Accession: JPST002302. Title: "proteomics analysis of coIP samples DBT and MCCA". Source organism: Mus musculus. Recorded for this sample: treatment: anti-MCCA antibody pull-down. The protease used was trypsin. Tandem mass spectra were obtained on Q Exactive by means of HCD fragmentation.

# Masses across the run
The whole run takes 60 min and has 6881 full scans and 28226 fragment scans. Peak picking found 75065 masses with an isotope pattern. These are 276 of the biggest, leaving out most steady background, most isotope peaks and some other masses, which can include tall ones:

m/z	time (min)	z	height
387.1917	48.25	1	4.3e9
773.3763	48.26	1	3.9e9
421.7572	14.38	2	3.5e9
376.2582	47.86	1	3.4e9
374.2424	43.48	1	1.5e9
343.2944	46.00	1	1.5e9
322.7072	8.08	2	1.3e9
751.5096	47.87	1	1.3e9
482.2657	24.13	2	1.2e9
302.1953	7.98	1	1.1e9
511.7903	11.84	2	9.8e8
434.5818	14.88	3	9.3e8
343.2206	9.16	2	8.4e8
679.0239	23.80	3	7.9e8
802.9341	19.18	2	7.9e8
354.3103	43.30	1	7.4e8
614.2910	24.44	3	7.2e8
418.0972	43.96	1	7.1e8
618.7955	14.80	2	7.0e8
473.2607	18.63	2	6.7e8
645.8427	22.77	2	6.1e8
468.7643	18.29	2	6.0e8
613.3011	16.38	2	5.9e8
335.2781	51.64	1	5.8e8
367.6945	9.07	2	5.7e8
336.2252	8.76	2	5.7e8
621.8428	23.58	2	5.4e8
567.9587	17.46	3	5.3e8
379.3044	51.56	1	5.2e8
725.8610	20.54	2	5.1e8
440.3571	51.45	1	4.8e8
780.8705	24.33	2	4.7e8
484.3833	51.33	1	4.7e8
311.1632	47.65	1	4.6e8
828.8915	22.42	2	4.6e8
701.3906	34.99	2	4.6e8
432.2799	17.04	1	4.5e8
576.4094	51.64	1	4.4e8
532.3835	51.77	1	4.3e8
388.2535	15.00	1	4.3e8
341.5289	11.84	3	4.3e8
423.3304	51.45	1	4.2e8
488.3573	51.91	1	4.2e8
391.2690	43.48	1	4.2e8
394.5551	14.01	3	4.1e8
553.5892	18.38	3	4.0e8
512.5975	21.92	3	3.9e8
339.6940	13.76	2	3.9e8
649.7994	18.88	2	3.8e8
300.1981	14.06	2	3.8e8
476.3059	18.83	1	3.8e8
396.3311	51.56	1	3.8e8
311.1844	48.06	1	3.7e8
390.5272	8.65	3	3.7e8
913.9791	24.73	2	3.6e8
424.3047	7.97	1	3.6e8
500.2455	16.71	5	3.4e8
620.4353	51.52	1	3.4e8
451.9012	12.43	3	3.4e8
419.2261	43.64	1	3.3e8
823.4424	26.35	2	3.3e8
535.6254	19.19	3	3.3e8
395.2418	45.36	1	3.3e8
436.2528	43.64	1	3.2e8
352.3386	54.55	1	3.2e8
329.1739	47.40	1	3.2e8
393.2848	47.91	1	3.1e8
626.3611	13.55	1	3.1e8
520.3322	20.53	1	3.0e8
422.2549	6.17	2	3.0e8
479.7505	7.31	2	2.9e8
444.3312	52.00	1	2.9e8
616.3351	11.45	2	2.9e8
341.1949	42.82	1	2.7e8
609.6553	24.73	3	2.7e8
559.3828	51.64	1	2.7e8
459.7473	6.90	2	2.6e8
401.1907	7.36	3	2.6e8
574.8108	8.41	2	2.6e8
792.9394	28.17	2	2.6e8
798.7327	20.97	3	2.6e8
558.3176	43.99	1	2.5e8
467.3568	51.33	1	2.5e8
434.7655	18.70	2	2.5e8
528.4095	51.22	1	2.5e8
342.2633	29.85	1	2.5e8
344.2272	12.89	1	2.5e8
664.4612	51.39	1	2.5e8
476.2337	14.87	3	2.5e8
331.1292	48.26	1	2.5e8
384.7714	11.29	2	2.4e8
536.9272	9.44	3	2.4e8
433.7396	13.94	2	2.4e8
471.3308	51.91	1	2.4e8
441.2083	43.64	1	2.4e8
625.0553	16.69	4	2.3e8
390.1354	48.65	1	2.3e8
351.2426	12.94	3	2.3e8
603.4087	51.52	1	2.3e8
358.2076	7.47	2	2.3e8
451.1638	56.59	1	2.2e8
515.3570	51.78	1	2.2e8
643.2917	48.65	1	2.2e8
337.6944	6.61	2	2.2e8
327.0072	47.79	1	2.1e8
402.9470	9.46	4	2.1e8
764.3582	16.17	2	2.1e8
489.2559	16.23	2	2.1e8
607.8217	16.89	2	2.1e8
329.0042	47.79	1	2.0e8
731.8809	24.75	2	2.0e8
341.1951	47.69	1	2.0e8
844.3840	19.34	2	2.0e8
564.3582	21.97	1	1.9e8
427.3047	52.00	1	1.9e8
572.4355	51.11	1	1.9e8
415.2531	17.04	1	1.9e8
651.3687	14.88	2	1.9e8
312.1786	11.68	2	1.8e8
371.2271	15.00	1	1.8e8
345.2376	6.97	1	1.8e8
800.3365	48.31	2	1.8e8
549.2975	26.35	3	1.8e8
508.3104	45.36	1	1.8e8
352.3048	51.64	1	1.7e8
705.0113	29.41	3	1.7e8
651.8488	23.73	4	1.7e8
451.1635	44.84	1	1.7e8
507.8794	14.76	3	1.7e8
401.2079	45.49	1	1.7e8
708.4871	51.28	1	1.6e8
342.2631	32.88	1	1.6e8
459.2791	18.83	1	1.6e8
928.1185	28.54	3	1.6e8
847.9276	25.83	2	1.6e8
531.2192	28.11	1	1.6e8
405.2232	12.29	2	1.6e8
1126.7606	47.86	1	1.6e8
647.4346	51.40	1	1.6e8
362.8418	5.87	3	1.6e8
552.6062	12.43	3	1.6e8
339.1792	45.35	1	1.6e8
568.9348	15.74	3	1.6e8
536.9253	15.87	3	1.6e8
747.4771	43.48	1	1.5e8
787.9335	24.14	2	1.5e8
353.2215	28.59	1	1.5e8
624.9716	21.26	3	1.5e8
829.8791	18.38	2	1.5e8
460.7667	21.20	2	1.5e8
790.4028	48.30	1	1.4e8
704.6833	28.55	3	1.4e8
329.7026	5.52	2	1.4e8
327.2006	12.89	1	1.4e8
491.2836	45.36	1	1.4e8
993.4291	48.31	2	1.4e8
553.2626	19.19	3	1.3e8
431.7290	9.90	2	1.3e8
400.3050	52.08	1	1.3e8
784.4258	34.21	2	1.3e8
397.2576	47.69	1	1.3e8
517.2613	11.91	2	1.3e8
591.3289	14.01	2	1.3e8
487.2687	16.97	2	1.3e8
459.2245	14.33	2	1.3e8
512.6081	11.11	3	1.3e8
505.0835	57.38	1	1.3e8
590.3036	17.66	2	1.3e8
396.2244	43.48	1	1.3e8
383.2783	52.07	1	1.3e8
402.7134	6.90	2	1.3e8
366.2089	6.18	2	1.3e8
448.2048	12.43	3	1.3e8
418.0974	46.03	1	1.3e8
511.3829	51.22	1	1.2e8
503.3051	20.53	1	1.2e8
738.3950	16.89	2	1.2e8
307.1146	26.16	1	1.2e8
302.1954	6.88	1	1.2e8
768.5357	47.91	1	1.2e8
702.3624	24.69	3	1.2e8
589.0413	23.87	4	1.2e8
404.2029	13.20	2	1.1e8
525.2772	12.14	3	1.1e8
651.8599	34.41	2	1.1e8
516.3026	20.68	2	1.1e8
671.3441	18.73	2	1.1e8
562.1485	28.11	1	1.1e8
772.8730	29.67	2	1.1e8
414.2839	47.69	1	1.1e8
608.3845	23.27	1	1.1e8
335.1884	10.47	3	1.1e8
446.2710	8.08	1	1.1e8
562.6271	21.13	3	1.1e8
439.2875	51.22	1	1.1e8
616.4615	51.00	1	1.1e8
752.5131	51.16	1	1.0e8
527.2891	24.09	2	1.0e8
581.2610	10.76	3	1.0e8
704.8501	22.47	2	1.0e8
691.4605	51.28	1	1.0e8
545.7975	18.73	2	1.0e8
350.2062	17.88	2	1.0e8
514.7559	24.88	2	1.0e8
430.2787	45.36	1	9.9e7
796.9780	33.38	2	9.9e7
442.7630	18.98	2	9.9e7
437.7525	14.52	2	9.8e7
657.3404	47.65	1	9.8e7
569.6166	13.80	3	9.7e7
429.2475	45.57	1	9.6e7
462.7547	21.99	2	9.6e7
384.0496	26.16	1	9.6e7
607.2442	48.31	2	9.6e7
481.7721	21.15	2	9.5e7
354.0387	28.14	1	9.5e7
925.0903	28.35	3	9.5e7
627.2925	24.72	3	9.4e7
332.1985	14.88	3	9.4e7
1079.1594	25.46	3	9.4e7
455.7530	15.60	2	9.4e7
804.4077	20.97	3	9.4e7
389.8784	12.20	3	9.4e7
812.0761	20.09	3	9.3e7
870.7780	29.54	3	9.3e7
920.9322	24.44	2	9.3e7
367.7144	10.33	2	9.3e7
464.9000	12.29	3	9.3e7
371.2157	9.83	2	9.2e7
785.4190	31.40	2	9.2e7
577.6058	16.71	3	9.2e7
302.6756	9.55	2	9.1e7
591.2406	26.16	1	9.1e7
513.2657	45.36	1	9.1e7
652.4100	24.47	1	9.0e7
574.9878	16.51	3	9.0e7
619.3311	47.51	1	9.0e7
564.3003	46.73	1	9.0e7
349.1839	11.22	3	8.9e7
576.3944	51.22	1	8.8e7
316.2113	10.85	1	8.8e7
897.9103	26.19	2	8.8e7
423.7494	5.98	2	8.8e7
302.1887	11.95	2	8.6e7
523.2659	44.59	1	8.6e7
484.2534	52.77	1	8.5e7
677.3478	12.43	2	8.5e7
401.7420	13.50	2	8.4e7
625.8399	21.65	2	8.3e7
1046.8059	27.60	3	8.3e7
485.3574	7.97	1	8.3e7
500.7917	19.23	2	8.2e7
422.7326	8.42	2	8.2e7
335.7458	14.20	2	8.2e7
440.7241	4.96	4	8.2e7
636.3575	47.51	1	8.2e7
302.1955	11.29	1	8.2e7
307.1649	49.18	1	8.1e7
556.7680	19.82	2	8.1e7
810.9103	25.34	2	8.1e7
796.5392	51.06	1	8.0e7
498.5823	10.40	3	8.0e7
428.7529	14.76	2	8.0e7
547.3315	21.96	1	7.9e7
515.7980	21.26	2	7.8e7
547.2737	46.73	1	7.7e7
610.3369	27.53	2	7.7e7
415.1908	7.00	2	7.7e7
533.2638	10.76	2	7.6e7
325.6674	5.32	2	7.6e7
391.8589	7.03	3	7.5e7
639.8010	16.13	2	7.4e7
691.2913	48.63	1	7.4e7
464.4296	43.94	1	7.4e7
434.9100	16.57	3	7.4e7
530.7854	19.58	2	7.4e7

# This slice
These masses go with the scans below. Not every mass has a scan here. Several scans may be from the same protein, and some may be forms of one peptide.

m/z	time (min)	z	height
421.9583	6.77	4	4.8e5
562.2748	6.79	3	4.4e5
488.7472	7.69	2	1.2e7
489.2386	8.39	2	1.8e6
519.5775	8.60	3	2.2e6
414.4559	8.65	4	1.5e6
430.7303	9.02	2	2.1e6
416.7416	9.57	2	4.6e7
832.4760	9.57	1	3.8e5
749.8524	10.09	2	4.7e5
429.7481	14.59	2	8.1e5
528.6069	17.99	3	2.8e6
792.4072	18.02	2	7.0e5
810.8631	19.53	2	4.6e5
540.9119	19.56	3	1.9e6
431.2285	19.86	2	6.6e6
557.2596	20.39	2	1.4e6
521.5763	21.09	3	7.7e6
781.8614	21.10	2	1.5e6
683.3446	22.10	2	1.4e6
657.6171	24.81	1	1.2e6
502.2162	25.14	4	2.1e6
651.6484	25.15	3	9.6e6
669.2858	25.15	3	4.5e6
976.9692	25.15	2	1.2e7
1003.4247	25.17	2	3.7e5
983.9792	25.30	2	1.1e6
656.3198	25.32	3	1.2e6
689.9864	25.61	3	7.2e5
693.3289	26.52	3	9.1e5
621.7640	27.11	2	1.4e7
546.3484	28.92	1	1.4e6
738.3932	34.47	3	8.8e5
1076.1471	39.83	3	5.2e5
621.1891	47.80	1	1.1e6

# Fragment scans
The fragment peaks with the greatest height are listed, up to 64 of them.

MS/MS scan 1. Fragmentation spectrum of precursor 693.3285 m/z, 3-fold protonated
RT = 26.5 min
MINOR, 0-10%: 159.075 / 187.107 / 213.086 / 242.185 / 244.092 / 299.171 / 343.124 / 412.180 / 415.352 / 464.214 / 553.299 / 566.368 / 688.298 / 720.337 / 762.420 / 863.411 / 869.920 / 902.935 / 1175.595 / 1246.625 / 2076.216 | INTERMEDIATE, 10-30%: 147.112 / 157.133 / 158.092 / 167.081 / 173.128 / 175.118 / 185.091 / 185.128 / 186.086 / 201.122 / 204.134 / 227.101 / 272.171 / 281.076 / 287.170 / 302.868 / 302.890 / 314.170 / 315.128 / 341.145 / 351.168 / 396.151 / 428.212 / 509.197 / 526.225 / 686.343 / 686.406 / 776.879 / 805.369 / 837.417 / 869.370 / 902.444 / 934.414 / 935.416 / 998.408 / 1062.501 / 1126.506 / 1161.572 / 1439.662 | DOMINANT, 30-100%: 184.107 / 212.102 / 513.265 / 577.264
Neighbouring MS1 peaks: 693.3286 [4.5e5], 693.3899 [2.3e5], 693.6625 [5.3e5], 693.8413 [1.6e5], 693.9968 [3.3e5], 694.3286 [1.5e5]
Candidate peptides:
  (+26.02)-NAENAIEALKEYEPEM(+15.99)GK, probability 85%
  something else, probability 15%
Source protein: Sarcoplasmic/endoplasmic reticulum calcium ATPase 2 (Atp2a2, O55143) (or a close relative)
Fragment ions:
* 147.112 = y1
* 184.107 = a2
* 187.107 = y2-NH3
* 204.134 = y2
* 212.102 = b2
* 287.170 = y3-CH4SO
* 299.171 = internal NAI
* 314.170 = internal AIE
* 315.128 = internal AEN
* 341.145 = b3
* 351.168 = y3
* 428.212 = internal ENAI
* 509.197 = b5-NH3
* 513.265 = y5-CH4SO
* 526.225 = b5
* 577.264 = y5
* 688.298 = y6-H2O
* 720.337 = y12++
* 776.879 = y13++
* 805.369 = y7-CH4SO
* 869.370 = y7
* 934.414 = y8-CH4SO
* 935.416 = y8-CH4SO M+1
* 998.408 = y8
* 1062.501 = y9-CH4SO
* 1126.506 = y9
* 1175.595 = y10-CH4SO
* 1246.625 = y11-CH4SO
* 1439.662 = y12

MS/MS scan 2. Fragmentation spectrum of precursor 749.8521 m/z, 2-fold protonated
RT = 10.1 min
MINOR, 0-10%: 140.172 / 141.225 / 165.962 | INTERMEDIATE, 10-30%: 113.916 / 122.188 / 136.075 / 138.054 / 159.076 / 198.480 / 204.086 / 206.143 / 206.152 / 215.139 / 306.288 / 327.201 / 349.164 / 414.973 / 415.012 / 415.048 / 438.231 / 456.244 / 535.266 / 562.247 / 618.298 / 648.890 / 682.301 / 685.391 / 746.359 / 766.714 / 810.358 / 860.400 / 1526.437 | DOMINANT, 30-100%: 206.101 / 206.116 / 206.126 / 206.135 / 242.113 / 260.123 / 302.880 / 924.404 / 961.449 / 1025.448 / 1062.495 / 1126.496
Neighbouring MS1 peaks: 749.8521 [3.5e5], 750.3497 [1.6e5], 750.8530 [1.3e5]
Candidate peptides:
  TGTLTTNQM(+15.99)SVC(+57.02)R(+14.02), probability 90%
Source protein: Sarcoplasmic/endoplasmic reticulum calcium ATPase 2 (Atp2a2, O55143) (or a close relative)
Fragment ions:
* 159.076 = b2
* 242.113 = b3-H2O
* 260.123 = b3
* 349.164 = y2
* 456.244 = b5-H2O
* 535.266 = y4
* 618.298 = y5-CH4SO
* 682.301 = y5
* 746.359 = y6-CH4SO
* 810.358 = y6
* 860.400 = y7-CH4SO
* 924.404 = y7
* 961.449 = y8-CH4SO
* 1025.448 = y8
* 1062.495 = y9-CH4SO
* 1126.496 = y9

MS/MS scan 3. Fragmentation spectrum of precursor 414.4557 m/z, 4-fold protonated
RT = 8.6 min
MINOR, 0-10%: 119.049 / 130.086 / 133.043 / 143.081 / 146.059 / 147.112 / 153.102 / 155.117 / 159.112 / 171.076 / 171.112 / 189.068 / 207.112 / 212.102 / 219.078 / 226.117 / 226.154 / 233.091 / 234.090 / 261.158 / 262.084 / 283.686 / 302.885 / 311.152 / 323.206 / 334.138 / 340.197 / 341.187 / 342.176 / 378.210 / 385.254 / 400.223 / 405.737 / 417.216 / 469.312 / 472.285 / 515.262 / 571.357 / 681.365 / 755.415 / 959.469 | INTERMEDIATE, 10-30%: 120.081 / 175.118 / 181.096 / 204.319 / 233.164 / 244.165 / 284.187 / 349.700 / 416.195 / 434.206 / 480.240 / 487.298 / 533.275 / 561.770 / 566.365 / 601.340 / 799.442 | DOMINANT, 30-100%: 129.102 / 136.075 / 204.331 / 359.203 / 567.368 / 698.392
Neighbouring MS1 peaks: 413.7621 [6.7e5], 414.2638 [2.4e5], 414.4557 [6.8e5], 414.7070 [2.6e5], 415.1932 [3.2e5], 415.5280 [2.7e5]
Candidate peptides:
  KSMSVYC(+57.02)TPNKPSR, probability 99%
Source protein: Sarcoplasmic/endoplasmic reticulum calcium ATPase 2 (Atp2a2, O55143)
Fragment ions:
* 133.043 = immonium C(cam)
* 136.075 = immonium Y
* 175.118 = y1
* 212.102 = internal PN
* 219.078 = internal SM
* 226.154 = internal KP
* 234.090 = internal C(+57.02)T-CO
* 262.084 = internal C(+57.02)T
* 340.197 = internal PNK
* 342.176 = y3-NH3
* 349.700 = y6++
* 359.203 = y3
* 400.223 = y7++
* 416.195 = b4-H2O
* 434.206 = b4
* 480.240 = y8++
* 487.298 = y4
* 515.262 = b5-H2O
* 533.275 = b5
* 561.770 = y9++
* 601.340 = y5
* 681.365 = y6-NH3
* 698.392 = y6
* 799.442 = y7
* 959.469 = y8

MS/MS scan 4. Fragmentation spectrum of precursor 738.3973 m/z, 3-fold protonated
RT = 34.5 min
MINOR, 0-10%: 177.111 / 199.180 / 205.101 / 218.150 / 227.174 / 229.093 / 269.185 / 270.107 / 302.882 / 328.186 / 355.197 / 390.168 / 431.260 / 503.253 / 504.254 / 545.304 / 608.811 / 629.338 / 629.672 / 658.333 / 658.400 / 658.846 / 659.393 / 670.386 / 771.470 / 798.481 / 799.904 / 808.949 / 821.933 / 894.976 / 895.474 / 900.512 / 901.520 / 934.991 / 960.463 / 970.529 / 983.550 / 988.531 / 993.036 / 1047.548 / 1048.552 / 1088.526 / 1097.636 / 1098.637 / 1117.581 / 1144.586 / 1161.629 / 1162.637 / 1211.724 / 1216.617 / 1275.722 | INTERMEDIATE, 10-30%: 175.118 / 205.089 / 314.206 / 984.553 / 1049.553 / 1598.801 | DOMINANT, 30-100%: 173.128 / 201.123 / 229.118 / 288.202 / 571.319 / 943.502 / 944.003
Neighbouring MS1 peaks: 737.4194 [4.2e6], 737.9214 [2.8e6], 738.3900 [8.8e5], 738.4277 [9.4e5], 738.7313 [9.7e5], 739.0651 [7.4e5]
Candidate peptides:
  DIVPGDIVEIAVGDKVPADIR + a sodium ion in place of a proton (+21.982 Da) (site open), probability 90%
Source protein: Sarcoplasmic/endoplasmic reticulum calcium ATPase 2 (Atp2a2, O55143)
Fragment ions:
* 175.118 = y1
* 201.123 = a2
* 229.118 = b2
* 270.107 = internal PGD
* 288.202 = y2
* 328.186 = b3
* 571.319 = y5
* 629.338 = y18+++
* 629.672 = y18+++ M+1
* 670.386 = y6
* 798.481 = y7
* 808.949 = y15++
* 821.933 = b16++
* 894.976 = y17++
* 895.474 = y17++ M+1
* 934.991 = y18-NH3++
* 943.502 = y18++
* 944.003 = y18++ M+1
* 960.463 = b9
* 970.529 = y9
* 993.036 = y19++
* 1144.586 = b11

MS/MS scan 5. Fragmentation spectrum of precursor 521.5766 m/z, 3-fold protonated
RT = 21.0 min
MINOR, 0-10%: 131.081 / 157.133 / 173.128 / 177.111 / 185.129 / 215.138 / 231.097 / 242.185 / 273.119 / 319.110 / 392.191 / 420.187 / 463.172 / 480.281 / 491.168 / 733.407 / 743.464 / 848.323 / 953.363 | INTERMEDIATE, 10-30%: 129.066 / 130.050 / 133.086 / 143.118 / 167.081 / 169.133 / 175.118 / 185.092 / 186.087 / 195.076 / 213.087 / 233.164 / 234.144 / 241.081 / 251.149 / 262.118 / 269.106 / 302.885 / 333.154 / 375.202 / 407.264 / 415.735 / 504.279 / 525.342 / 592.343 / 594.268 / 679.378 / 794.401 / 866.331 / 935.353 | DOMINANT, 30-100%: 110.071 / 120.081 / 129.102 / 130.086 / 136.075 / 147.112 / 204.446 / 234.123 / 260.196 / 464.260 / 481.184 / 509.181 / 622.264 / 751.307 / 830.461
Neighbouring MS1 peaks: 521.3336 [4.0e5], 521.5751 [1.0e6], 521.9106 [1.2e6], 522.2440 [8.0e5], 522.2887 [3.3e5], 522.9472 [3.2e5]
Candidate peptides:
  EEMHLEDSANFIK, probability 99%
Source protein: Sarcoplasmic/endoplasmic reticulum calcium ATPase 2 (Atp2a2, O55143)
Fragment ions:
* 110.071 = immonium H
* 120.081 = immonium F
* 129.102 = y1-H2O
* 130.086 = y1-NH3
* 147.112 = y1
* 186.087 = internal AN
* 231.097 = a2
* 234.123 = internal NF-CO
* 241.081 = b2-H2O
* 242.185 = y2-H2O
* 251.149 = internal HL
* 260.196 = y2
* 262.118 = internal NF
* 269.106 = internal MH
* 273.119 = internal SAN
* 333.154 = internal ANF
* 375.202 = internal NFI
* 407.264 = y3
* 420.187 = internal SANF
* 504.279 = y4-NH3
* 509.181 = b4-H2O
* 592.343 = y5
* 622.264 = b5-H2O
* 679.378 = y6
* 751.307 = b6-H2O
* 794.401 = y7
* 866.331 = b7-H2O
* 953.363 = b8-H2O

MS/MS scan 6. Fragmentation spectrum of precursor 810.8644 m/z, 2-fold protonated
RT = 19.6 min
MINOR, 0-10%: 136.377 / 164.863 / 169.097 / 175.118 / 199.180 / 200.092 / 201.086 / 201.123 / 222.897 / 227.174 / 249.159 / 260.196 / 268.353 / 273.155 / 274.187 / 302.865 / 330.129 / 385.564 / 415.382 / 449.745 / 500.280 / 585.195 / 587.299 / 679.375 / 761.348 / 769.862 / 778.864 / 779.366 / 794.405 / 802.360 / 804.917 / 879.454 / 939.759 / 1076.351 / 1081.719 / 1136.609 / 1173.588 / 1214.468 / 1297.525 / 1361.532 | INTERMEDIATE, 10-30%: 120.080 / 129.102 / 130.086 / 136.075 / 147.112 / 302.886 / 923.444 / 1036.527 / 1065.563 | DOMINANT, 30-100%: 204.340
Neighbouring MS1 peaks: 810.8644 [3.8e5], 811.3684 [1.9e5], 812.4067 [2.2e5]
Against scan 5, the neutral mass is about 58.01 Da heavier. Recurring here: that scan's y1, y2, y6 and y7.
Candidate peptides:
  (+42.01)-EEM(+15.99)HLEDSANFIK, probability 85%
  something else, probability 15%
Source protein: Sarcoplasmic/endoplasmic reticulum calcium ATPase 2 (Atp2a2, O55143)
Fragment ions:
* 120.080 = immonium F
* 129.102 = y1-H2O
* 130.086 = y1-NH3
* 147.112 = y1
* 260.196 = y2
* 585.195 = b4
* 587.299 = y10++
* 679.375 = y6
* 778.864 = parent-CH4SO++
* 779.366 = parent-CH4SO++ M+1
* 794.405 = y7
* 923.444 = y8
* 1036.527 = y9
* 1173.588 = y10
* 1214.468 = b10
* 1297.525 = b11-CH4SO
* 1361.532 = b11

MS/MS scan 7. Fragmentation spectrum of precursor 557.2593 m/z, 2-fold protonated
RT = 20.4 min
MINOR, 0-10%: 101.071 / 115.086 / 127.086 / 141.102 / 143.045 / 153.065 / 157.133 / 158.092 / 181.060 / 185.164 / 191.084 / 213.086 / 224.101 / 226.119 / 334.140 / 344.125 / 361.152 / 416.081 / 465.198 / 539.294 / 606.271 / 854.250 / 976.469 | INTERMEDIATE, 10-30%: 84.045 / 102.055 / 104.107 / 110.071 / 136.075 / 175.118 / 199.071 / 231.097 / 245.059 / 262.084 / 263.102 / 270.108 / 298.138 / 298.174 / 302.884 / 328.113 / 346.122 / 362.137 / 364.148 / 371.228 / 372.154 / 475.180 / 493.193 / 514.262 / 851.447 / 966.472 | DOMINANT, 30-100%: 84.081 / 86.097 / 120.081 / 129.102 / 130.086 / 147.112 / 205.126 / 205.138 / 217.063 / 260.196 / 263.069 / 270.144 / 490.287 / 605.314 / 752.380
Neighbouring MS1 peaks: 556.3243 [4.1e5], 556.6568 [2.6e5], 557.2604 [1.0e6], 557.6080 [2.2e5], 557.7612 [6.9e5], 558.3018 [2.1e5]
Candidate peptides:
  M(+15.99)N(+0.98)VFDTELK, probability 99%
Source protein: Sarcoplasmic/endoplasmic reticulum calcium ATPase 2 (Atp2a2, O55143)
Fragment ions:
* 84.045 = immonium E-H2O
* 84.081 = immonium K-NH3
* 86.097 = immonium L/I
* 102.055 = immonium E
* 120.081 = immonium F
* 129.102 = y1-H2O
* 130.086 = y1-NH3
* 147.112 = y1
* 199.071 = b2-CH4SO
* 213.086 = internal TE-H2O
* 231.097 = internal TE
* 245.059 = b2-H2O
* 260.196 = y2
* 263.069 = b2
* 263.102 = internal FD
* 298.138 = b3-CH4SO
* 328.113 = internal DTE-H2O
* 334.140 = a3
* 344.125 = b3-H2O
* 346.122 = internal DTE
* 362.137 = b3
* 364.148 = internal FDT
* 371.228 = y3-H2O
* 490.287 = y4
* 493.193 = internal FDTE
* 605.314 = y5
* 752.380 = y6
* 851.447 = y7
* 966.472 = y8

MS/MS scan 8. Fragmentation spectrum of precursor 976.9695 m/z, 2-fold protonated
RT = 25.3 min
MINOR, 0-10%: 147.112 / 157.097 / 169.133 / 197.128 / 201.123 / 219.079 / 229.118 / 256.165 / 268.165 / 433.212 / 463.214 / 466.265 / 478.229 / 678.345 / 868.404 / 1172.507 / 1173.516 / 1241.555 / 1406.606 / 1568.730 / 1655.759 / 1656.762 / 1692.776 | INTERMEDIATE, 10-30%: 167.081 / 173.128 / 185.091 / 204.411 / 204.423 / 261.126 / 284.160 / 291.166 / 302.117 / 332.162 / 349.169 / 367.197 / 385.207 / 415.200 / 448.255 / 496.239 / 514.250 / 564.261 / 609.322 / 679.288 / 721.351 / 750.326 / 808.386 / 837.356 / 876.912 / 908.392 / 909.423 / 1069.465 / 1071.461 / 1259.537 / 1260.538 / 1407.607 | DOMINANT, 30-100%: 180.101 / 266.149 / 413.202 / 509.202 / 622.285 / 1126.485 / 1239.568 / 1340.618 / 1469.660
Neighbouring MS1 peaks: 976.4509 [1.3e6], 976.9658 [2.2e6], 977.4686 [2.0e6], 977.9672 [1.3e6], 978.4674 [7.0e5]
Candidate peptides:
  SLPSVETLGC(+57.02)TSVIC(+57.02)SDK, probability 99%
Source protein: Sarcoplasmic/endoplasmic reticulum calcium ATPase 2 (Atp2a2, O55143) (or a close relative)
Fragment ions:
* 147.112 = y1
* 157.097 = internal PS-CO
* 167.081 = internal PS-H2O
* 173.128 = a2
* 185.091 = internal PS
* 201.123 = b2
* 229.118 = internal VE
* 266.149 = internal PSV-H2O
* 284.160 = internal PSV
* 349.169 = y3
* 367.197 = b4-H2O
* 385.207 = b4
* 413.202 = internal PSVE
* 466.265 = b5-H2O
* 509.202 = y4
* 514.250 = internal PSVET
* 622.285 = y5
* 721.351 = y6
* 808.386 = y7
* 868.404 = y16-NH3++
* 876.912 = y16++
* 1069.465 = y9
* 1126.485 = y10
* 1239.568 = y11
* 1340.618 = y12
* 1469.660 = y13
* 1568.730 = y14
* 1655.759 = y15
* 1656.762 = y15 M+1

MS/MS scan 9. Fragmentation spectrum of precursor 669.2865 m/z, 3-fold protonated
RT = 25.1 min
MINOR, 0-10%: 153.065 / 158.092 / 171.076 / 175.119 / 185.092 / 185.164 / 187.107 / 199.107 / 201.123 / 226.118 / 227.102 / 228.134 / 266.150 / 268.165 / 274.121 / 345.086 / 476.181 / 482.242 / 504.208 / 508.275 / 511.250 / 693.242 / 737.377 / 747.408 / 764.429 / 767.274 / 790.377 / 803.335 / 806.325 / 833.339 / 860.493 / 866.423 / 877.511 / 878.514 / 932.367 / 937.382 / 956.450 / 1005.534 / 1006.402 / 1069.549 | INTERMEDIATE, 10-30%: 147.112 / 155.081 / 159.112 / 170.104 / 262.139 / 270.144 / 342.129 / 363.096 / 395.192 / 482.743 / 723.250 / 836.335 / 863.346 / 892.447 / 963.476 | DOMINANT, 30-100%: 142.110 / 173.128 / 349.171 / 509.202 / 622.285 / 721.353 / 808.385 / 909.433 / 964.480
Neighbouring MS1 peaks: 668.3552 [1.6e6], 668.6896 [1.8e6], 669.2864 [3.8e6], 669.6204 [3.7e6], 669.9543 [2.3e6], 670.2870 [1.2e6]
Compared with scan 8, the neutral mass is about 52.91 Da heavier. Recurring here: scan 8's b2, y1, y3, y4, y5, y6 and y7.
Candidate peptides:
  SLPSVETLGC(+57.02)TSVIC(+57.02)SDK + an iron(III) ion in place of three protons (+52.911 Da) (site open), probability 90%
Source protein: Sarcoplasmic/endoplasmic reticulum calcium ATPase 2 (Atp2a2, O55143) (or a close relative)
Fragment ions:
* 147.112 = y1
* 159.112 = internal SV-CO
* 173.128 = a2
* 185.092 = internal PS
* 187.107 = internal SV
* 201.123 = b2
* 262.139 = y2
* 274.121 = internal IC(+57.02)
* 345.086 = internal C(+57.02)SD-H2O
* 349.171 = y3
* 363.096 = internal C(+57.02)SD
* 476.181 = internal IC(+57.02)SD
* 509.202 = y4
* 622.285 = y5
* 721.353 = y6
* 767.274 = b7
* 790.377 = y7-H2O
* 808.385 = y7
* 909.433 = y8
* 937.382 = b9

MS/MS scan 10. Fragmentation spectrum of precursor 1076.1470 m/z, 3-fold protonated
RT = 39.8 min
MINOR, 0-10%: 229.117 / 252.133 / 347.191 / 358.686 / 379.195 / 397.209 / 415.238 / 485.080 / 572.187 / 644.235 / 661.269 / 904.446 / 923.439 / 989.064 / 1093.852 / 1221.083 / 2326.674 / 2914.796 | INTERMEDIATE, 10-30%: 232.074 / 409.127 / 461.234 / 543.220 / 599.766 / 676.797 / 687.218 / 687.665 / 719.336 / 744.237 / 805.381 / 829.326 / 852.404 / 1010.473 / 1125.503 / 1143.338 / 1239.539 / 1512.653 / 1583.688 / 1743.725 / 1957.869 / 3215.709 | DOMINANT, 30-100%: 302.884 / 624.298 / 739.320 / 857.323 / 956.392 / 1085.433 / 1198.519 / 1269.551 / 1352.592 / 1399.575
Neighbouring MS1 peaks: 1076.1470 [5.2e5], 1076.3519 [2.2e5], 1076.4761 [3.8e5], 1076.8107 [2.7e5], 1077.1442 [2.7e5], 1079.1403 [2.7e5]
Candidate peptides:
  C(+57.02)HQ(-17.03)YDGLVELATIC(+57.02)ALC(+57.02)NDSALDYNEAK, probability 75%
  something else, probability 25%
Source protein: Sarcoplasmic/endoplasmic reticulum calcium ATPase 2 (Atp2a2, O55143), if the peptide is right
Fragment ions:
* 229.117 = internal VE
* 232.074 = internal C(+57.02)A
* 347.191 = y3
* 409.127 = b3
* 461.234 = y4
* 543.220 = b9++
* 572.187 = b4
* 599.766 = b10++
* 624.298 = y5
* 676.797 = b12-H2O++
* 687.218 = b5
* 739.320 = y6
* 744.237 = b6
* 829.326 = a7
* 852.404 = y7
* 857.323 = b7
* 923.439 = y8
* 956.392 = b8
* 1010.473 = y9
* 1085.433 = b9
* 1125.503 = y10
* 1198.519 = b10
* 1239.539 = y11
* 1269.551 = b11
* 1352.592 = b12-H2O
* 1399.575 = y12
* 1512.653 = y13
* 1583.688 = y14
* 1743.725 = y15
* 1957.869 = y17

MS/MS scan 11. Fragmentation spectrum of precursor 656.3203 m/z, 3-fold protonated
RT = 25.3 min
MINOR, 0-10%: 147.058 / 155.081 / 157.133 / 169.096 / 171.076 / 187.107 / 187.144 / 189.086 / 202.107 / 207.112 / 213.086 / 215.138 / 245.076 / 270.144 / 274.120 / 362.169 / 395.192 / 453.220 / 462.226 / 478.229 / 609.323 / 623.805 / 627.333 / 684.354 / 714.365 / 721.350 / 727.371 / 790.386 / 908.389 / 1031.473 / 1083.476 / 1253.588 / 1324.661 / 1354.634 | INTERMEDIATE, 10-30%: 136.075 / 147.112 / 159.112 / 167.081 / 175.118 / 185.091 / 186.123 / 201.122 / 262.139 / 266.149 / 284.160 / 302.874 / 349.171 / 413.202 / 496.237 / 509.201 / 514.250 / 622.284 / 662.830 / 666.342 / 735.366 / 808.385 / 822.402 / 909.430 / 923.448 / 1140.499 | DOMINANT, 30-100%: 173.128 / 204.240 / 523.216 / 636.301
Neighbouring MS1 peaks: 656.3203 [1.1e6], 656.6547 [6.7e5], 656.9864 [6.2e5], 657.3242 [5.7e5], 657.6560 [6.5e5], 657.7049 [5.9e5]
Compared with scan 8, the neutral mass is about 14.01 Da heavier. The peaks in common include scan 8's b2, y1 and y3. Moved by the same mass: scan 8's y4 to 523.216, y5 to 636.301, y6 to 735.366, y7 to 822.402, y9 to 1083.476.
Candidate peptides:
  SLPSVETLGC(+57.02)TSVIC(+71.04)SDK, probability 85%
  something else, probability 15%
Source protein: Sarcoplasmic/endoplasmic reticulum calcium ATPase 2 (Atp2a2, O55143) (or a close relative)
Fragment ions:
* 147.112 = y1
* 173.128 = a2
* 201.122 = b2
* 262.139 = y2
* 266.149 = internal PSV-H2O
* 284.160 = internal PSV
* 349.171 = y3
* 413.202 = internal PSVE
* 453.220 = y8-H2O++
* 462.226 = y8++
* 514.250 = internal PSVET
* 523.216 = y4
* 627.333 = internal PSVETL
* 636.301 = y5
* 714.365 = b7
* 735.366 = y6
* 822.402 = y7
* 923.448 = y8
* 1083.476 = y9
* 1140.499 = y10
* 1253.588 = y11
* 1354.634 = y12

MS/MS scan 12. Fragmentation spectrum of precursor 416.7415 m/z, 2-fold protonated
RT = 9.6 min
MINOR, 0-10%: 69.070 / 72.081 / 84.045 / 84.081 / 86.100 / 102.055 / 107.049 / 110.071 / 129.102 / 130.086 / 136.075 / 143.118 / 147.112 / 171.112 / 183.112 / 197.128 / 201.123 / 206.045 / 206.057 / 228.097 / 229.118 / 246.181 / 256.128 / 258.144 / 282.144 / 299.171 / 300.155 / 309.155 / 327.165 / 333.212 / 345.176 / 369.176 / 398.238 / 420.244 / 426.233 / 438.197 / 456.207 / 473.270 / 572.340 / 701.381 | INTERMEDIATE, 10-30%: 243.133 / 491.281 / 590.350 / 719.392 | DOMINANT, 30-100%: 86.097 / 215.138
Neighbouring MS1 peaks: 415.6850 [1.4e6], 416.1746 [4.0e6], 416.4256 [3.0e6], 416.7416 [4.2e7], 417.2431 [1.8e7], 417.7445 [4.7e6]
Candidate peptides:
  IEVASSVK, probability 99%
Source protein: Sarcoplasmic/endoplasmic reticulum calcium ATPase 2 (Atp2a2, O55143)
Fragment ions:
* 72.081 = immonium V
* 84.045 = immonium E-H2O
* 84.081 = immonium K-NH3
* 86.097 = immonium L/I
* 102.055 = immonium E
* 129.102 = y1-H2O
* 130.086 = y1-NH3
* 143.118 = internal VA-CO
* 147.112 = y1
* 171.112 = internal VA
* 201.123 = internal EV-CO
* 215.138 = a2
* 229.118 = internal EV
* 243.133 = b2
* 246.181 = y2
* 258.144 = internal VAS
* 282.144 = internal EVA-H2O
* 300.155 = internal EVA
* 333.212 = y3
* 345.176 = internal VASS
* 420.244 = y4
* 473.270 = y5-H2O
* 491.281 = y5
* 572.340 = y6-H2O
* 590.350 = y6
* 701.381 = y7-H2O
* 719.392 = y7

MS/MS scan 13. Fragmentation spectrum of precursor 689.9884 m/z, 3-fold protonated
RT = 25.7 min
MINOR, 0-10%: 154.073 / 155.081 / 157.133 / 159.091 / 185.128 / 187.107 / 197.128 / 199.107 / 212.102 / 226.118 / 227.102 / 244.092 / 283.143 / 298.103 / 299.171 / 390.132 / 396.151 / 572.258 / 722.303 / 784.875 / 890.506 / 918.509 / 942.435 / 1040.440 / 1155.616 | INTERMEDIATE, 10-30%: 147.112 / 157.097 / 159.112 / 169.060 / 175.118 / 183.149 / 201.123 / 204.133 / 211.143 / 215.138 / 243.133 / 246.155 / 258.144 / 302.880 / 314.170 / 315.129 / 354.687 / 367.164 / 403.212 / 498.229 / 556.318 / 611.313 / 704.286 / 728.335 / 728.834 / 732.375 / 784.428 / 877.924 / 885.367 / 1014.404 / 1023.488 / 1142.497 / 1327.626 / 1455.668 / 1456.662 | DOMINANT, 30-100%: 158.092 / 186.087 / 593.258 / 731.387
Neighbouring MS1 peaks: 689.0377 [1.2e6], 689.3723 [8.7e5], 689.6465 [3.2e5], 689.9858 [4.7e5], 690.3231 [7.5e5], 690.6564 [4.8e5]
Candidate peptides:
  NAENAIEALKEYEPEM(+31.99)GK, probability 90%
Source protein: Sarcoplasmic/endoplasmic reticulum calcium ATPase 2 (Atp2a2, O55143) (or a close relative)
Fragment ions:
* 147.112 = y1
* 157.133 = internal AI-CO
* 158.092 = a2
* 169.060 = b2-NH3
* 185.128 = internal AI
* 186.087 = b2
* 187.107 = y2-NH3
* 199.107 = internal EP-CO
* 204.133 = y2
* 215.138 = internal IE-CO
* 227.102 = internal EP
* 243.133 = internal IE
* 244.092 = internal EN
* 258.144 = internal KE
* 298.103 = b3-NH3
* 299.171 = internal NAI
* 314.170 = internal AIE
* 315.129 = b3
* 367.164 = y3
* 390.132 = internal PEM(+31.99)
* 593.258 = y5
* 704.286 = y6-H2O
* 722.303 = y6
* 728.335 = y12++
* 728.834 = y12++ M+1
* 784.875 = y13++
* 885.367 = y7
* 1014.404 = y8
* 1142.497 = y9
* 1455.668 = y12
* 1456.662 = y12 M+1

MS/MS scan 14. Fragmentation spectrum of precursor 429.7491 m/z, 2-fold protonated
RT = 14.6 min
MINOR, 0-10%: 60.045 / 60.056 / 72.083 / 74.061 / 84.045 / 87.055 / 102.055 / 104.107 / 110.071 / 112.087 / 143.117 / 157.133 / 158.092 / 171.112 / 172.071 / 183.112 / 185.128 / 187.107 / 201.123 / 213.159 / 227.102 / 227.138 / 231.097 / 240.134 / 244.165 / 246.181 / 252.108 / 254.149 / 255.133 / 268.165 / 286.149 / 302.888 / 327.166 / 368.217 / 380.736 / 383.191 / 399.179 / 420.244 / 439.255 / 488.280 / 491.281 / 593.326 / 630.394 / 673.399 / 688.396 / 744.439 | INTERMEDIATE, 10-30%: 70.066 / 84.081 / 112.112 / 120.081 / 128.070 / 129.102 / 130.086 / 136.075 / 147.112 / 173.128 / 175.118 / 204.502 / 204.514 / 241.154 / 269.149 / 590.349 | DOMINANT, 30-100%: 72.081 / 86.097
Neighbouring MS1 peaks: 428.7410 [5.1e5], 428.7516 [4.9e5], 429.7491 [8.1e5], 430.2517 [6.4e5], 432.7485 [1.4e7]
Against scan 12, this peptide measures about 26.02 Da heavier. Shared peaks include scan 12's y1, y2, y4, y5 and y6. Moved by the same mass: that scan's b2 to 269.149.
Candidate peptides:
  (+26.02)-IEVASSVK, probability 85%
  something else, probability 15%
Source protein: Sarcoplasmic/endoplasmic reticulum calcium ATPase 2 (Atp2a2, O55143)
Fragment ions:
* 60.045 = immonium S
* 72.081 = immonium V
* 84.045 = immonium E-H2O
* 84.081 = immonium K-NH3
* 86.097 = immonium L/I
* 102.055 = immonium E
* 112.112 = a1
* 129.102 = y1-H2O
* 130.086 = y1-NH3
* 143.117 = internal VA-CO
* 147.112 = y1
* 171.112 = internal VA
* 187.107 = internal SV
* 241.154 = a2
* 246.181 = y2
* 269.149 = b2
* 368.217 = b3
* 420.244 = y4
* 439.255 = b4
* 491.281 = y5
* 590.349 = y6

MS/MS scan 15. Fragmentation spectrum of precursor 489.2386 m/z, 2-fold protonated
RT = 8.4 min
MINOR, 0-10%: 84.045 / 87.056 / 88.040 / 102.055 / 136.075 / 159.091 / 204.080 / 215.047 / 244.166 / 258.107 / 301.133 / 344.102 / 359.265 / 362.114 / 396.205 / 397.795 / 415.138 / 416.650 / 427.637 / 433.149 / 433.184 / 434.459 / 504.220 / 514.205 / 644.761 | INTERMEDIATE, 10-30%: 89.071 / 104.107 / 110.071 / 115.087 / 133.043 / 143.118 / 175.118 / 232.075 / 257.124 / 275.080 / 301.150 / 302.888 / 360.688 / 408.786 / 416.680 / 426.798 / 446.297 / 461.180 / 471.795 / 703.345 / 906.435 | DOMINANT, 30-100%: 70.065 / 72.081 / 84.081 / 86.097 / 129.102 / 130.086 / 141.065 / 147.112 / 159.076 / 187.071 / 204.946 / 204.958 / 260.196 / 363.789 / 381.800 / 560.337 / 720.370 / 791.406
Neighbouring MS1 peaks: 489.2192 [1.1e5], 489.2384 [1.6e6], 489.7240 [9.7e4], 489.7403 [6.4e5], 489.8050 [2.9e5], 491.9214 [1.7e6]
Candidate peptides:
  AN(+0.98)AC(+57.02)NSVIK, probability 99%
Source protein: Sarcoplasmic/endoplasmic reticulum calcium ATPase 2 (Atp2a2, O55143)
Fragment ions:
* 72.081 = immonium V
* 84.081 = immonium K-NH3
* 86.097 = immonium L/I
* 87.056 = immonium N
* 129.102 = y1-H2O
* 130.086 = y1-NH3
* 133.043 = immonium C(cam)
* 147.112 = y1
* 159.076 = a2
* 187.071 = b2
* 204.080 = internal AC(+57.02)-CO
* 232.075 = internal AC(+57.02)
* 258.107 = b3
* 260.196 = y2
* 275.080 = internal C(+57.02)N
* 301.150 = internal NSV
* 344.102 = internal C(+57.02)NS-H2O
* 359.265 = y3
* 360.688 = y6++
* 362.114 = internal C(+57.02)NS
* 396.205 = y7++
* 433.149 = internal AC(+57.02)NS
* 446.297 = y4
* 461.180 = internal C(+57.02)NSV
* 560.337 = y5
* 703.345 = y6-NH3
* 720.370 = y6
* 791.406 = y7
* 906.435 = y8

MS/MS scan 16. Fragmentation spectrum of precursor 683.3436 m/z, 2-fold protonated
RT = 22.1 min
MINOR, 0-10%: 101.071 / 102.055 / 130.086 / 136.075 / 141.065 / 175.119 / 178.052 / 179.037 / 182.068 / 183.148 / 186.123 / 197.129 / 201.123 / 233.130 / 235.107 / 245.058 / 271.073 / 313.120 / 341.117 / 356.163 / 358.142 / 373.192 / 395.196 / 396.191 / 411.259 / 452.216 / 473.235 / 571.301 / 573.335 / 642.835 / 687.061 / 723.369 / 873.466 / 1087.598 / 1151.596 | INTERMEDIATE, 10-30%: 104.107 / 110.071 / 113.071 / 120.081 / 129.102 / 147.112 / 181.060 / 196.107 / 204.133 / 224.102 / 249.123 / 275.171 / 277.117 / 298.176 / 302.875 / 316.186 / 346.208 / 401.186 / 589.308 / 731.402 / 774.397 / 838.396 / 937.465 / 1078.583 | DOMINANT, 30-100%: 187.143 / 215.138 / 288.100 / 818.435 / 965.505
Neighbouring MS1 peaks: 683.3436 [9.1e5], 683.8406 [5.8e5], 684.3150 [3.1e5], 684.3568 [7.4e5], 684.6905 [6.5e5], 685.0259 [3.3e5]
Candidate peptides:
  (+26.02)-NM(+15.99)LFSGTNIAAGK, probability 90%
Source protein: Sarcoplasmic/endoplasmic reticulum calcium ATPase 2 (Atp2a2, O55143) (or a close relative)
Fragment ions:
* 113.071 = a1
* 120.081 = immonium F
* 129.102 = y1-H2O
* 130.086 = y1-NH3
* 141.065 = b1
* 147.112 = y1
* 186.123 = y2-H2O
* 204.133 = y2
* 224.102 = b2-CH4SO
* 235.107 = internal FS
* 271.073 = b2-NH3
* 275.171 = y3
* 288.100 = b2
* 346.208 = y4
* 373.192 = a3
* 401.186 = b3
* 573.335 = y6
* 731.402 = y8
* 818.435 = y9
* 965.505 = y10
* 1078.583 = y11

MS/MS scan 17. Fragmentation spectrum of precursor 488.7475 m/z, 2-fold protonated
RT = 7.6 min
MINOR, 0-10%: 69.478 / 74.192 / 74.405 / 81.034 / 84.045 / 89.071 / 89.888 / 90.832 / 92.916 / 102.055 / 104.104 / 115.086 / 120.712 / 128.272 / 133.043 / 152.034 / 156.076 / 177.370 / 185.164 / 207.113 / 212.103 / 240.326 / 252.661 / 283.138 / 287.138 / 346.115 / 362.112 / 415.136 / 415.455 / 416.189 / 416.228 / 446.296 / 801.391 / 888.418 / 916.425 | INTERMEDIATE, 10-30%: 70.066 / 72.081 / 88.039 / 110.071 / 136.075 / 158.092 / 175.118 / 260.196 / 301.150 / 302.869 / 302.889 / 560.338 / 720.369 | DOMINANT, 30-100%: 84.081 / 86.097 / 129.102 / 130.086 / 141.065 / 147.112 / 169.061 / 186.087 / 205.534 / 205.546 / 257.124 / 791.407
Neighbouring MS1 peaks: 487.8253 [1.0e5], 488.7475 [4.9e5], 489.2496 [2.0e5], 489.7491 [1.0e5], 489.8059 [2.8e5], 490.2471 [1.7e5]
Against scan 15, this peptide measures about 0.98 Da lighter. Shared peaks include that scan's y1, y2, y4, y5, y6 and y7. Shifted by that mass: that scan's b2 to 186.087, b3 to 257.124.
Candidate peptides:
  ANAC(+57.02)NSVIK, probability 99%
Source protein: Sarcoplasmic/endoplasmic reticulum calcium ATPase 2 (Atp2a2, O55143)
Fragment ions:
* 72.081 = immonium V
* 84.081 = immonium K-NH3
* 86.097 = immonium L/I
* 129.102 = y1-H2O
* 130.086 = y1-NH3
* 133.043 = immonium C(cam)
* 147.112 = y1
* 158.092 = a2
* 169.061 = b2-NH3
* 186.087 = b2
* 257.124 = b3
* 260.196 = y2
* 283.138 = internal NSV-H2O
* 301.150 = internal NSV
* 346.115 = internal NAC(+57.02)
* 362.112 = internal C(+57.02)NS
* 446.296 = y4
* 560.338 = y5
* 720.369 = y6
* 791.407 = y7
* 888.418 = y8-NH3

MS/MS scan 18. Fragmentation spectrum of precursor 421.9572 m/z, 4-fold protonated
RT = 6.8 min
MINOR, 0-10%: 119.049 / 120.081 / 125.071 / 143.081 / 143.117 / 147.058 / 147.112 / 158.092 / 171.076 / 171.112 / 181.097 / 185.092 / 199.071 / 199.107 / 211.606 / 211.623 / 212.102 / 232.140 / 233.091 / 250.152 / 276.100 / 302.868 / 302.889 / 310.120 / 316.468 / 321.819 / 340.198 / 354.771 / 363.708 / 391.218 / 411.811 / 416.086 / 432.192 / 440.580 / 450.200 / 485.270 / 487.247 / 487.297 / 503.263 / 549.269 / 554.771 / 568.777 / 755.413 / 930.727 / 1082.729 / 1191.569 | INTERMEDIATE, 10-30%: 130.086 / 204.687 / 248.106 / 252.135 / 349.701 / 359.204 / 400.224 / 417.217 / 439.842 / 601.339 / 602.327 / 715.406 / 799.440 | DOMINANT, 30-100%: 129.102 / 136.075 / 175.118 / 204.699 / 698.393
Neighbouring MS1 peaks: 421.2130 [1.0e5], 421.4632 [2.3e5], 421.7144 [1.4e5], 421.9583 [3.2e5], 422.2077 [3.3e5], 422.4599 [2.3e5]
Relative to scan 3, the neutral mass is about 30.01 Da heavier. Shared peaks include scan 3's y1, y3, y4, y5, y6, y6++, y7 and y7++.
Candidate peptides:
  KSM(+15.99)SVYC(+71.04)TPNKPSR, probability 90%
Source protein: Sarcoplasmic/endoplasmic reticulum calcium ATPase 2 (Atp2a2, O55143)
Fragment ions:
* 136.075 = immonium Y
* 158.092 = y1-NH3
* 175.118 = y1
* 199.107 = b2-NH3
* 340.198 = internal PNK
* 349.701 = y6++
* 359.204 = y3
* 391.218 = y7-H2O++
* 400.224 = y7++
* 432.192 = b4-H2O
* 450.200 = b4
* 485.270 = b5-CH4SO
* 487.247 = y8++
* 487.297 = y4
* 549.269 = b5
* 568.777 = y9++
* 601.339 = y5
* 698.393 = y6
* 799.440 = y7

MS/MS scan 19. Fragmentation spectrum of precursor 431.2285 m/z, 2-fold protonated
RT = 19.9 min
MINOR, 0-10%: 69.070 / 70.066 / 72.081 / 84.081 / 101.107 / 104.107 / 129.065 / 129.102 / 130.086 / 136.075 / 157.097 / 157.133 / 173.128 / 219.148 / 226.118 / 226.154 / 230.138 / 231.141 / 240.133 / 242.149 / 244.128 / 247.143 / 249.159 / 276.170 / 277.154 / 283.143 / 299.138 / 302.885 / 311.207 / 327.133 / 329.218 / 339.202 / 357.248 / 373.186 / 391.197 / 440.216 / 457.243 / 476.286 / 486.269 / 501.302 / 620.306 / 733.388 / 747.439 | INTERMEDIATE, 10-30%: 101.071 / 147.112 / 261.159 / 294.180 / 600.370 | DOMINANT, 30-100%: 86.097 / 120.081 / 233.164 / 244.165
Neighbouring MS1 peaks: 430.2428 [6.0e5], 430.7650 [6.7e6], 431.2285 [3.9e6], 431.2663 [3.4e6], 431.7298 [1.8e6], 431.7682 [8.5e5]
Candidate peptides:
  GAIYYFK, probability 99%
Source protein: Sarcoplasmic/endoplasmic reticulum calcium ATPase 2 (Atp2a2, O55143) (or a close relative)
Fragment ions:
* 84.081 = immonium K-NH3
* 86.097 = immonium L/I
* 101.071 = a2
* 101.107 = immonium K
* 120.081 = immonium F
* 129.065 = b2
* 129.102 = y1-H2O
* 130.086 = y1-NH3
* 136.075 = immonium Y
* 147.112 = y1
* 242.149 = b3
* 276.170 = y2-H2O
* 277.154 = y2-NH3
* 294.180 = y2
* 299.138 = internal YY-CO
* 327.133 = internal YY
* 440.216 = y3-NH3
* 457.243 = y3
* 620.306 = y4
* 733.388 = y5
Further peaks fit a co-eluting peptide: LFVGSIPK/2 at m/z 430.76, with y2 244.165, b2 261.159, y3 357.248, y5 501.302, y6 600.370, y7 747.439

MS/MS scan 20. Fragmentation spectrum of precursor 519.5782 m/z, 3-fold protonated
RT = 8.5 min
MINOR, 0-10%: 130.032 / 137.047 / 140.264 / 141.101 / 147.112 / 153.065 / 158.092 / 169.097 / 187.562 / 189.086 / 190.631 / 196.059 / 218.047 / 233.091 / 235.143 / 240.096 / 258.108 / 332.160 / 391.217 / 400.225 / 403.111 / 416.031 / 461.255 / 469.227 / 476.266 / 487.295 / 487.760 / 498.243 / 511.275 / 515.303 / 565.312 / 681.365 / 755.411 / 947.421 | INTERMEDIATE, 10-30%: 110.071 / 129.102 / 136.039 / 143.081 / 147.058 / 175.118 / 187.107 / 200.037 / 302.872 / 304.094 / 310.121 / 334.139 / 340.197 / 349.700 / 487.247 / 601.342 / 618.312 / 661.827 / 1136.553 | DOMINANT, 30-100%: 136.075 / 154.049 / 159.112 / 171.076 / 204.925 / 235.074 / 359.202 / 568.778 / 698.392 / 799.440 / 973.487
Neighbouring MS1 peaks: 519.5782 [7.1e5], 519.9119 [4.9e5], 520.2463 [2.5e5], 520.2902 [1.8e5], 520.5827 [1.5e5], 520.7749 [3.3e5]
Compared with scan 18, the neutral mass is about 128.09 Da lighter. Shared peaks include scan 18's y4, y5, y6, y6++, y7, y7++, y8++ and y9++.
Candidate peptides:
  SM(+15.99)SVYC(+71.04)TPNKPSR, probability 90%
Source protein: Sarcoplasmic/endoplasmic reticulum calcium ATPase 2 (Atp2a2, O55143)
Fragment ions:
* 136.075 = immonium Y
* 158.092 = y1-NH3
* 159.112 = internal SV-CO
* 169.097 = internal SV-H2O
* 171.076 = b2-CH4SO
* 175.118 = y1
* 187.107 = internal SV
* 235.074 = b2
* 258.108 = b3-CH4SO
* 304.094 = b3-H2O
* 334.139 = internal M(+15.99)SV
* 340.197 = internal PNK
* 349.700 = y6++
* 359.202 = y3
* 391.217 = y7-H2O++
* 400.225 = y7++
* 487.247 = y8++
* 487.295 = y4
* 498.243 = parent-CH4SO+++
* 568.778 = y9++
* 601.342 = y5
* 618.312 = y10++
* 661.827 = y11++
* 681.365 = y6-NH3
* 698.392 = y6
* 799.440 = y7
* 973.487 = y8
* 1136.553 = y9

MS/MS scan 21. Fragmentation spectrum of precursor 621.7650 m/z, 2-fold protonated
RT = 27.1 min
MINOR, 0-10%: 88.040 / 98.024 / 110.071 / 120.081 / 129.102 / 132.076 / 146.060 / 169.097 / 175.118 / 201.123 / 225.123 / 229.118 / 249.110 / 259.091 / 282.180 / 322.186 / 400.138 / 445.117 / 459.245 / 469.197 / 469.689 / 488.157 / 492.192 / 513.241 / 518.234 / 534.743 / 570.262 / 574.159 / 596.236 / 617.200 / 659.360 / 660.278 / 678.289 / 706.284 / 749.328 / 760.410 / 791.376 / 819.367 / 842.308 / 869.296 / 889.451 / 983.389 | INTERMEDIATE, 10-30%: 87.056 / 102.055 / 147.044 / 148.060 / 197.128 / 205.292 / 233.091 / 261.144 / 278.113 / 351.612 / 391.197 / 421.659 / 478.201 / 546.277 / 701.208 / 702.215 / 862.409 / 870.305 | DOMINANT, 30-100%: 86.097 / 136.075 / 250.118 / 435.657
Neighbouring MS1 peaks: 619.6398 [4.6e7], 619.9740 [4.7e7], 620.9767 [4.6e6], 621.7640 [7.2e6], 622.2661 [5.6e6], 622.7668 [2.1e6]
Candidate peptides:
  NYLEQPAILE + an iron(III) ion in place of three protons (+52.911 Da) (site open), probability 75%
  something else, probability 25%
Source protein: a variant or close relative of Sarcoplasmic/endoplasmic reticulum calcium ATPase 2 (Atp2a2, O55143), if the peptide is right
Fragment ions:
* 86.097 = immonium L/I
* 87.056 = a1
* 102.055 = immonium E
* 136.075 = immonium Y
* 148.060 = y1
* 250.118 = a2
* 261.144 = y2
* 278.113 = b2
* 282.180 = internal PAI
* 391.197 = b3
* 701.208 = b5
* 869.296 = b7

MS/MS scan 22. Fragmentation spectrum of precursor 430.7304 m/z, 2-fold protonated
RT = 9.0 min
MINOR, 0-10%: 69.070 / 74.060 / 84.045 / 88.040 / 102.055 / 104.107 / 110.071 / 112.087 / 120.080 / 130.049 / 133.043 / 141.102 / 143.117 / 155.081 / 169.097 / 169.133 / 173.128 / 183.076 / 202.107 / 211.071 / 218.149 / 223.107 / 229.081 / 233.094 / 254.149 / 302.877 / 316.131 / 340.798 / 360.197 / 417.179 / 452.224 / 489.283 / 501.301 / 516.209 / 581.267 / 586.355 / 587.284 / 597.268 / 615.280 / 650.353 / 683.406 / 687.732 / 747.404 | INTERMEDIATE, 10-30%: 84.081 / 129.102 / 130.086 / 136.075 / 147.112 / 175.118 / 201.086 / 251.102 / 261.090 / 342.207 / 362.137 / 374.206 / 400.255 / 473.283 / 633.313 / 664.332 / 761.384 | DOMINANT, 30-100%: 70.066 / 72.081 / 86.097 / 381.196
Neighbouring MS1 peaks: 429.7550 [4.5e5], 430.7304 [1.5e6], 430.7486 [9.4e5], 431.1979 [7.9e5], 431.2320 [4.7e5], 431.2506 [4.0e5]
Candidate peptides:
  VPM(+31.99)TPGVK, probability 90%
Source protein: Sarcoplasmic/endoplasmic reticulum calcium ATPase 2 (Atp2a2, O55143)
Fragment ions:
* 70.066 = immonium P
* 72.081 = immonium V
* 74.060 = immonium T
* 84.081 = immonium K-NH3
* 129.102 = y1-H2O
* 130.086 = y1-NH3
* 147.112 = y1
* 155.081 = internal PG
* 169.133 = a2
* 233.094 = internal PM(+31.99)-CO
* 254.149 = internal PGV
* 261.090 = internal PM(+31.99)
* 362.137 = internal PM(+31.99)T
* 381.196 = y7++
* 400.255 = y4
* 501.301 = y5
* 516.209 = internal PM(+31.99)TPG
* 587.284 = a6
* 597.268 = b6-H2O
* 615.280 = b6
* 664.332 = y6
* 761.384 = y7

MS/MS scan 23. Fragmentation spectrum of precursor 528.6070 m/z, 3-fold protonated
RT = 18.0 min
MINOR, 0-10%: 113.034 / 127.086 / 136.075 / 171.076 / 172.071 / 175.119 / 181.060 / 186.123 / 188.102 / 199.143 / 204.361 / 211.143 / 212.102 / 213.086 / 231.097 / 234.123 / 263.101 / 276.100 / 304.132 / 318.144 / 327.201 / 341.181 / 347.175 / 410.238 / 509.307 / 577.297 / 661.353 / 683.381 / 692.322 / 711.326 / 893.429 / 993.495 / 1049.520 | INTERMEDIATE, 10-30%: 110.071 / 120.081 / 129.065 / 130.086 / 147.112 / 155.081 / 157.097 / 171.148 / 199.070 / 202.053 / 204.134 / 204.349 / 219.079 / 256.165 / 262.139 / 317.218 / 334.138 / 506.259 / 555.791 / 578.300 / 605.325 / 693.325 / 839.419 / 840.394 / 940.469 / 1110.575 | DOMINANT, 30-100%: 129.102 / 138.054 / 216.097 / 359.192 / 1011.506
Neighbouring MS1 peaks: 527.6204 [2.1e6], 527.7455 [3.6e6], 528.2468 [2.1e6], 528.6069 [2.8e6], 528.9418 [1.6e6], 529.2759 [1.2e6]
Candidate peptides:
  AM(+15.99)GVVVATGVNTEIGK plus a sodium ion in place of a proton (+21.982 Da), site not determined, probability 90%
Source protein: Sarcoplasmic/endoplasmic reticulum calcium ATPase 2 (Atp2a2, O55143)
Fragment ions:
* 129.102 = y1-H2O
* 130.086 = y1-NH3
* 147.112 = y1
* 155.081 = b2-CH4SO
* 186.123 = y2-H2O
* 204.134 = y2
* 212.102 = b3-CH4SO
* 219.079 = b2
* 256.165 = internal GVV
* 276.100 = b3
* 304.132 = internal M(+15.99)GV
* 317.218 = y3
* 410.238 = b5-CH4SO
* 506.259 = y10++
* 509.307 = b6-CH4SO
* 555.791 = y11++
* 605.325 = y12++
* 839.419 = y8
* 940.469 = y9
* 993.495 = y10-H2O
* 1011.506 = y10
* 1110.575 = y11

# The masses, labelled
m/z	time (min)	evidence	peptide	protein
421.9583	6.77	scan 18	KSM(+15.99)SVYC(+71.04)TPNKPSR	Atp2a2
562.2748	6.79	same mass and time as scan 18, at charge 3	KSM(+15.99)SVYC(+71.04)TPNKPSR	Atp2a2
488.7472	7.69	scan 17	ANAC(+57.02)NSVIK	Atp2a2
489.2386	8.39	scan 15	AN(+0.98)AC(+57.02)NSVIK	Atp2a2
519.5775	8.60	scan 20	SM(+15.99)SVYC(+71.04)TPNKPSR	Atp2a2
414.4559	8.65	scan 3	KSMSVYC(+57.02)TPNKPSR	Atp2a2
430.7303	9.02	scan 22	VPM(+31.99)TPGVK	Atp2a2
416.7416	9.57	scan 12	IEVASSVK	Atp2a2
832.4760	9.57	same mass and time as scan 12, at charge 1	IEVASSVK	Atp2a2
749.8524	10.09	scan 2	TGTLTTNQM(+15.99)SVC(+57.02)R(+14.02)	Atp2a2 (or a close relative)
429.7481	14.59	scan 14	(+26.02)-IEVASSVK	Atp2a2
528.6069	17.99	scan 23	AM(+15.99)GVVVATGVNTEIGK with a sodium ion in place of a proton (+21.982 Da); the site is not settled	Atp2a2
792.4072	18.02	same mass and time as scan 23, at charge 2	AM(+15.99)GVVVATGVNTEIGK and a sodium ion in place of a proton (+21.982 Da), position not fixed by the fragments	Atp2a2
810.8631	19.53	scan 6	(+42.01)-EEM(+15.99)HLEDSANFIK	Atp2a2
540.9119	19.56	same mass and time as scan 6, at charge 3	(+42.01)-EEM(+15.99)HLEDSANFIK	Atp2a2
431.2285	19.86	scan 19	GAIYYFK	Atp2a2 (or a close relative)
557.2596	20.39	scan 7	M(+15.99)N(+0.98)VFDTELK	Atp2a2
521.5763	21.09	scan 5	EEMHLEDSANFIK	Atp2a2
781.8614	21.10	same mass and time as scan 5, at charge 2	EEMHLEDSANFIK	Atp2a2
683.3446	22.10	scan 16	(+26.02)-NM(+15.99)LFSGTNIAAGK	Atp2a2 (or a close relative)
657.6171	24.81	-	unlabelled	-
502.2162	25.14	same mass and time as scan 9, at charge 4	SLPSVETLGC(+57.02)TSVIC(+57.02)SDK + an iron(III) ion in place of three protons (+52.911 Da) (site open)	Atp2a2 (or a close relative)
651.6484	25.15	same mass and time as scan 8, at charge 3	SLPSVETLGC(+57.02)TSVIC(+57.02)SDK	Atp2a2 (or a close relative)
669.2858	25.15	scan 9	SLPSVETLGC(+57.02)TSVIC(+57.02)SDK with an iron(III) ion in place of three protons (+52.911 Da); the site is not settled	Atp2a2 (or a close relative)
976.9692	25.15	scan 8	SLPSVETLGC(+57.02)TSVIC(+57.02)SDK	Atp2a2 (or a close relative)
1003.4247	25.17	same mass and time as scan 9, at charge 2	SLPSVETLGC(+57.02)TSVIC(+57.02)SDK, carrying an iron(III) ion in place of three protons (+52.911 Da) at an undetermined site	Atp2a2 (or a close relative)
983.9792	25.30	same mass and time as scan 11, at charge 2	SLPSVETLGC(+57.02)TSVIC(+71.04)SDK	Atp2a2 (or a close relative)
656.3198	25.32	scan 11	SLPSVETLGC(+57.02)TSVIC(+71.04)SDK	Atp2a2 (or a close relative)
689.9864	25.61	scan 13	NAENAIEALKEYEPEM(+31.99)GK	Atp2a2 (or a close relative)
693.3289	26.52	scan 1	(+26.02)-NAENAIEALKEYEPEM(+15.99)GK	Atp2a2 (or a close relative)
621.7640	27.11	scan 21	NYLEQPAILE with an iron(III) ion in place of three protons (+52.911 Da) (unlocalised) (uncertain)	a variant or close relative of Atp2a2, if the peptide is right
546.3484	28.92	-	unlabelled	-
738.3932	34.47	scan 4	DIVPGDIVEIAVGDKVPADIR + a sodium ion in place of a proton (+21.982 Da) (site open)	Atp2a2
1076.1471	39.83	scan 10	C(+57.02)HQ(-17.03)YDGLVELATIC(+57.02)ALC(+57.02)NDSALDYNEAK (uncertain)	Atp2a2, if the peptide is right
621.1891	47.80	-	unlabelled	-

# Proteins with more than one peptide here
- Scans 1, 2, 3, 4, 5, 6, 7, 8, 9, 11, 12, 13, 14, 15, 16, 17, 18, 19, 20, 22 and 23: 14 peptides of Sarcoplasmic/endoplasmic reticulum calcium ATPase 2 (Atp2a2, O55143). These scans cover residues 111-128, 144-164, 206-234, 291-297, 335-365, 452-460, 468-476, 492-505, 534-541, 573-585 and 604-611 of its 1044 residues. 5 of the peptides could also come from a close relative. Scans 10 and 21 may belong here too.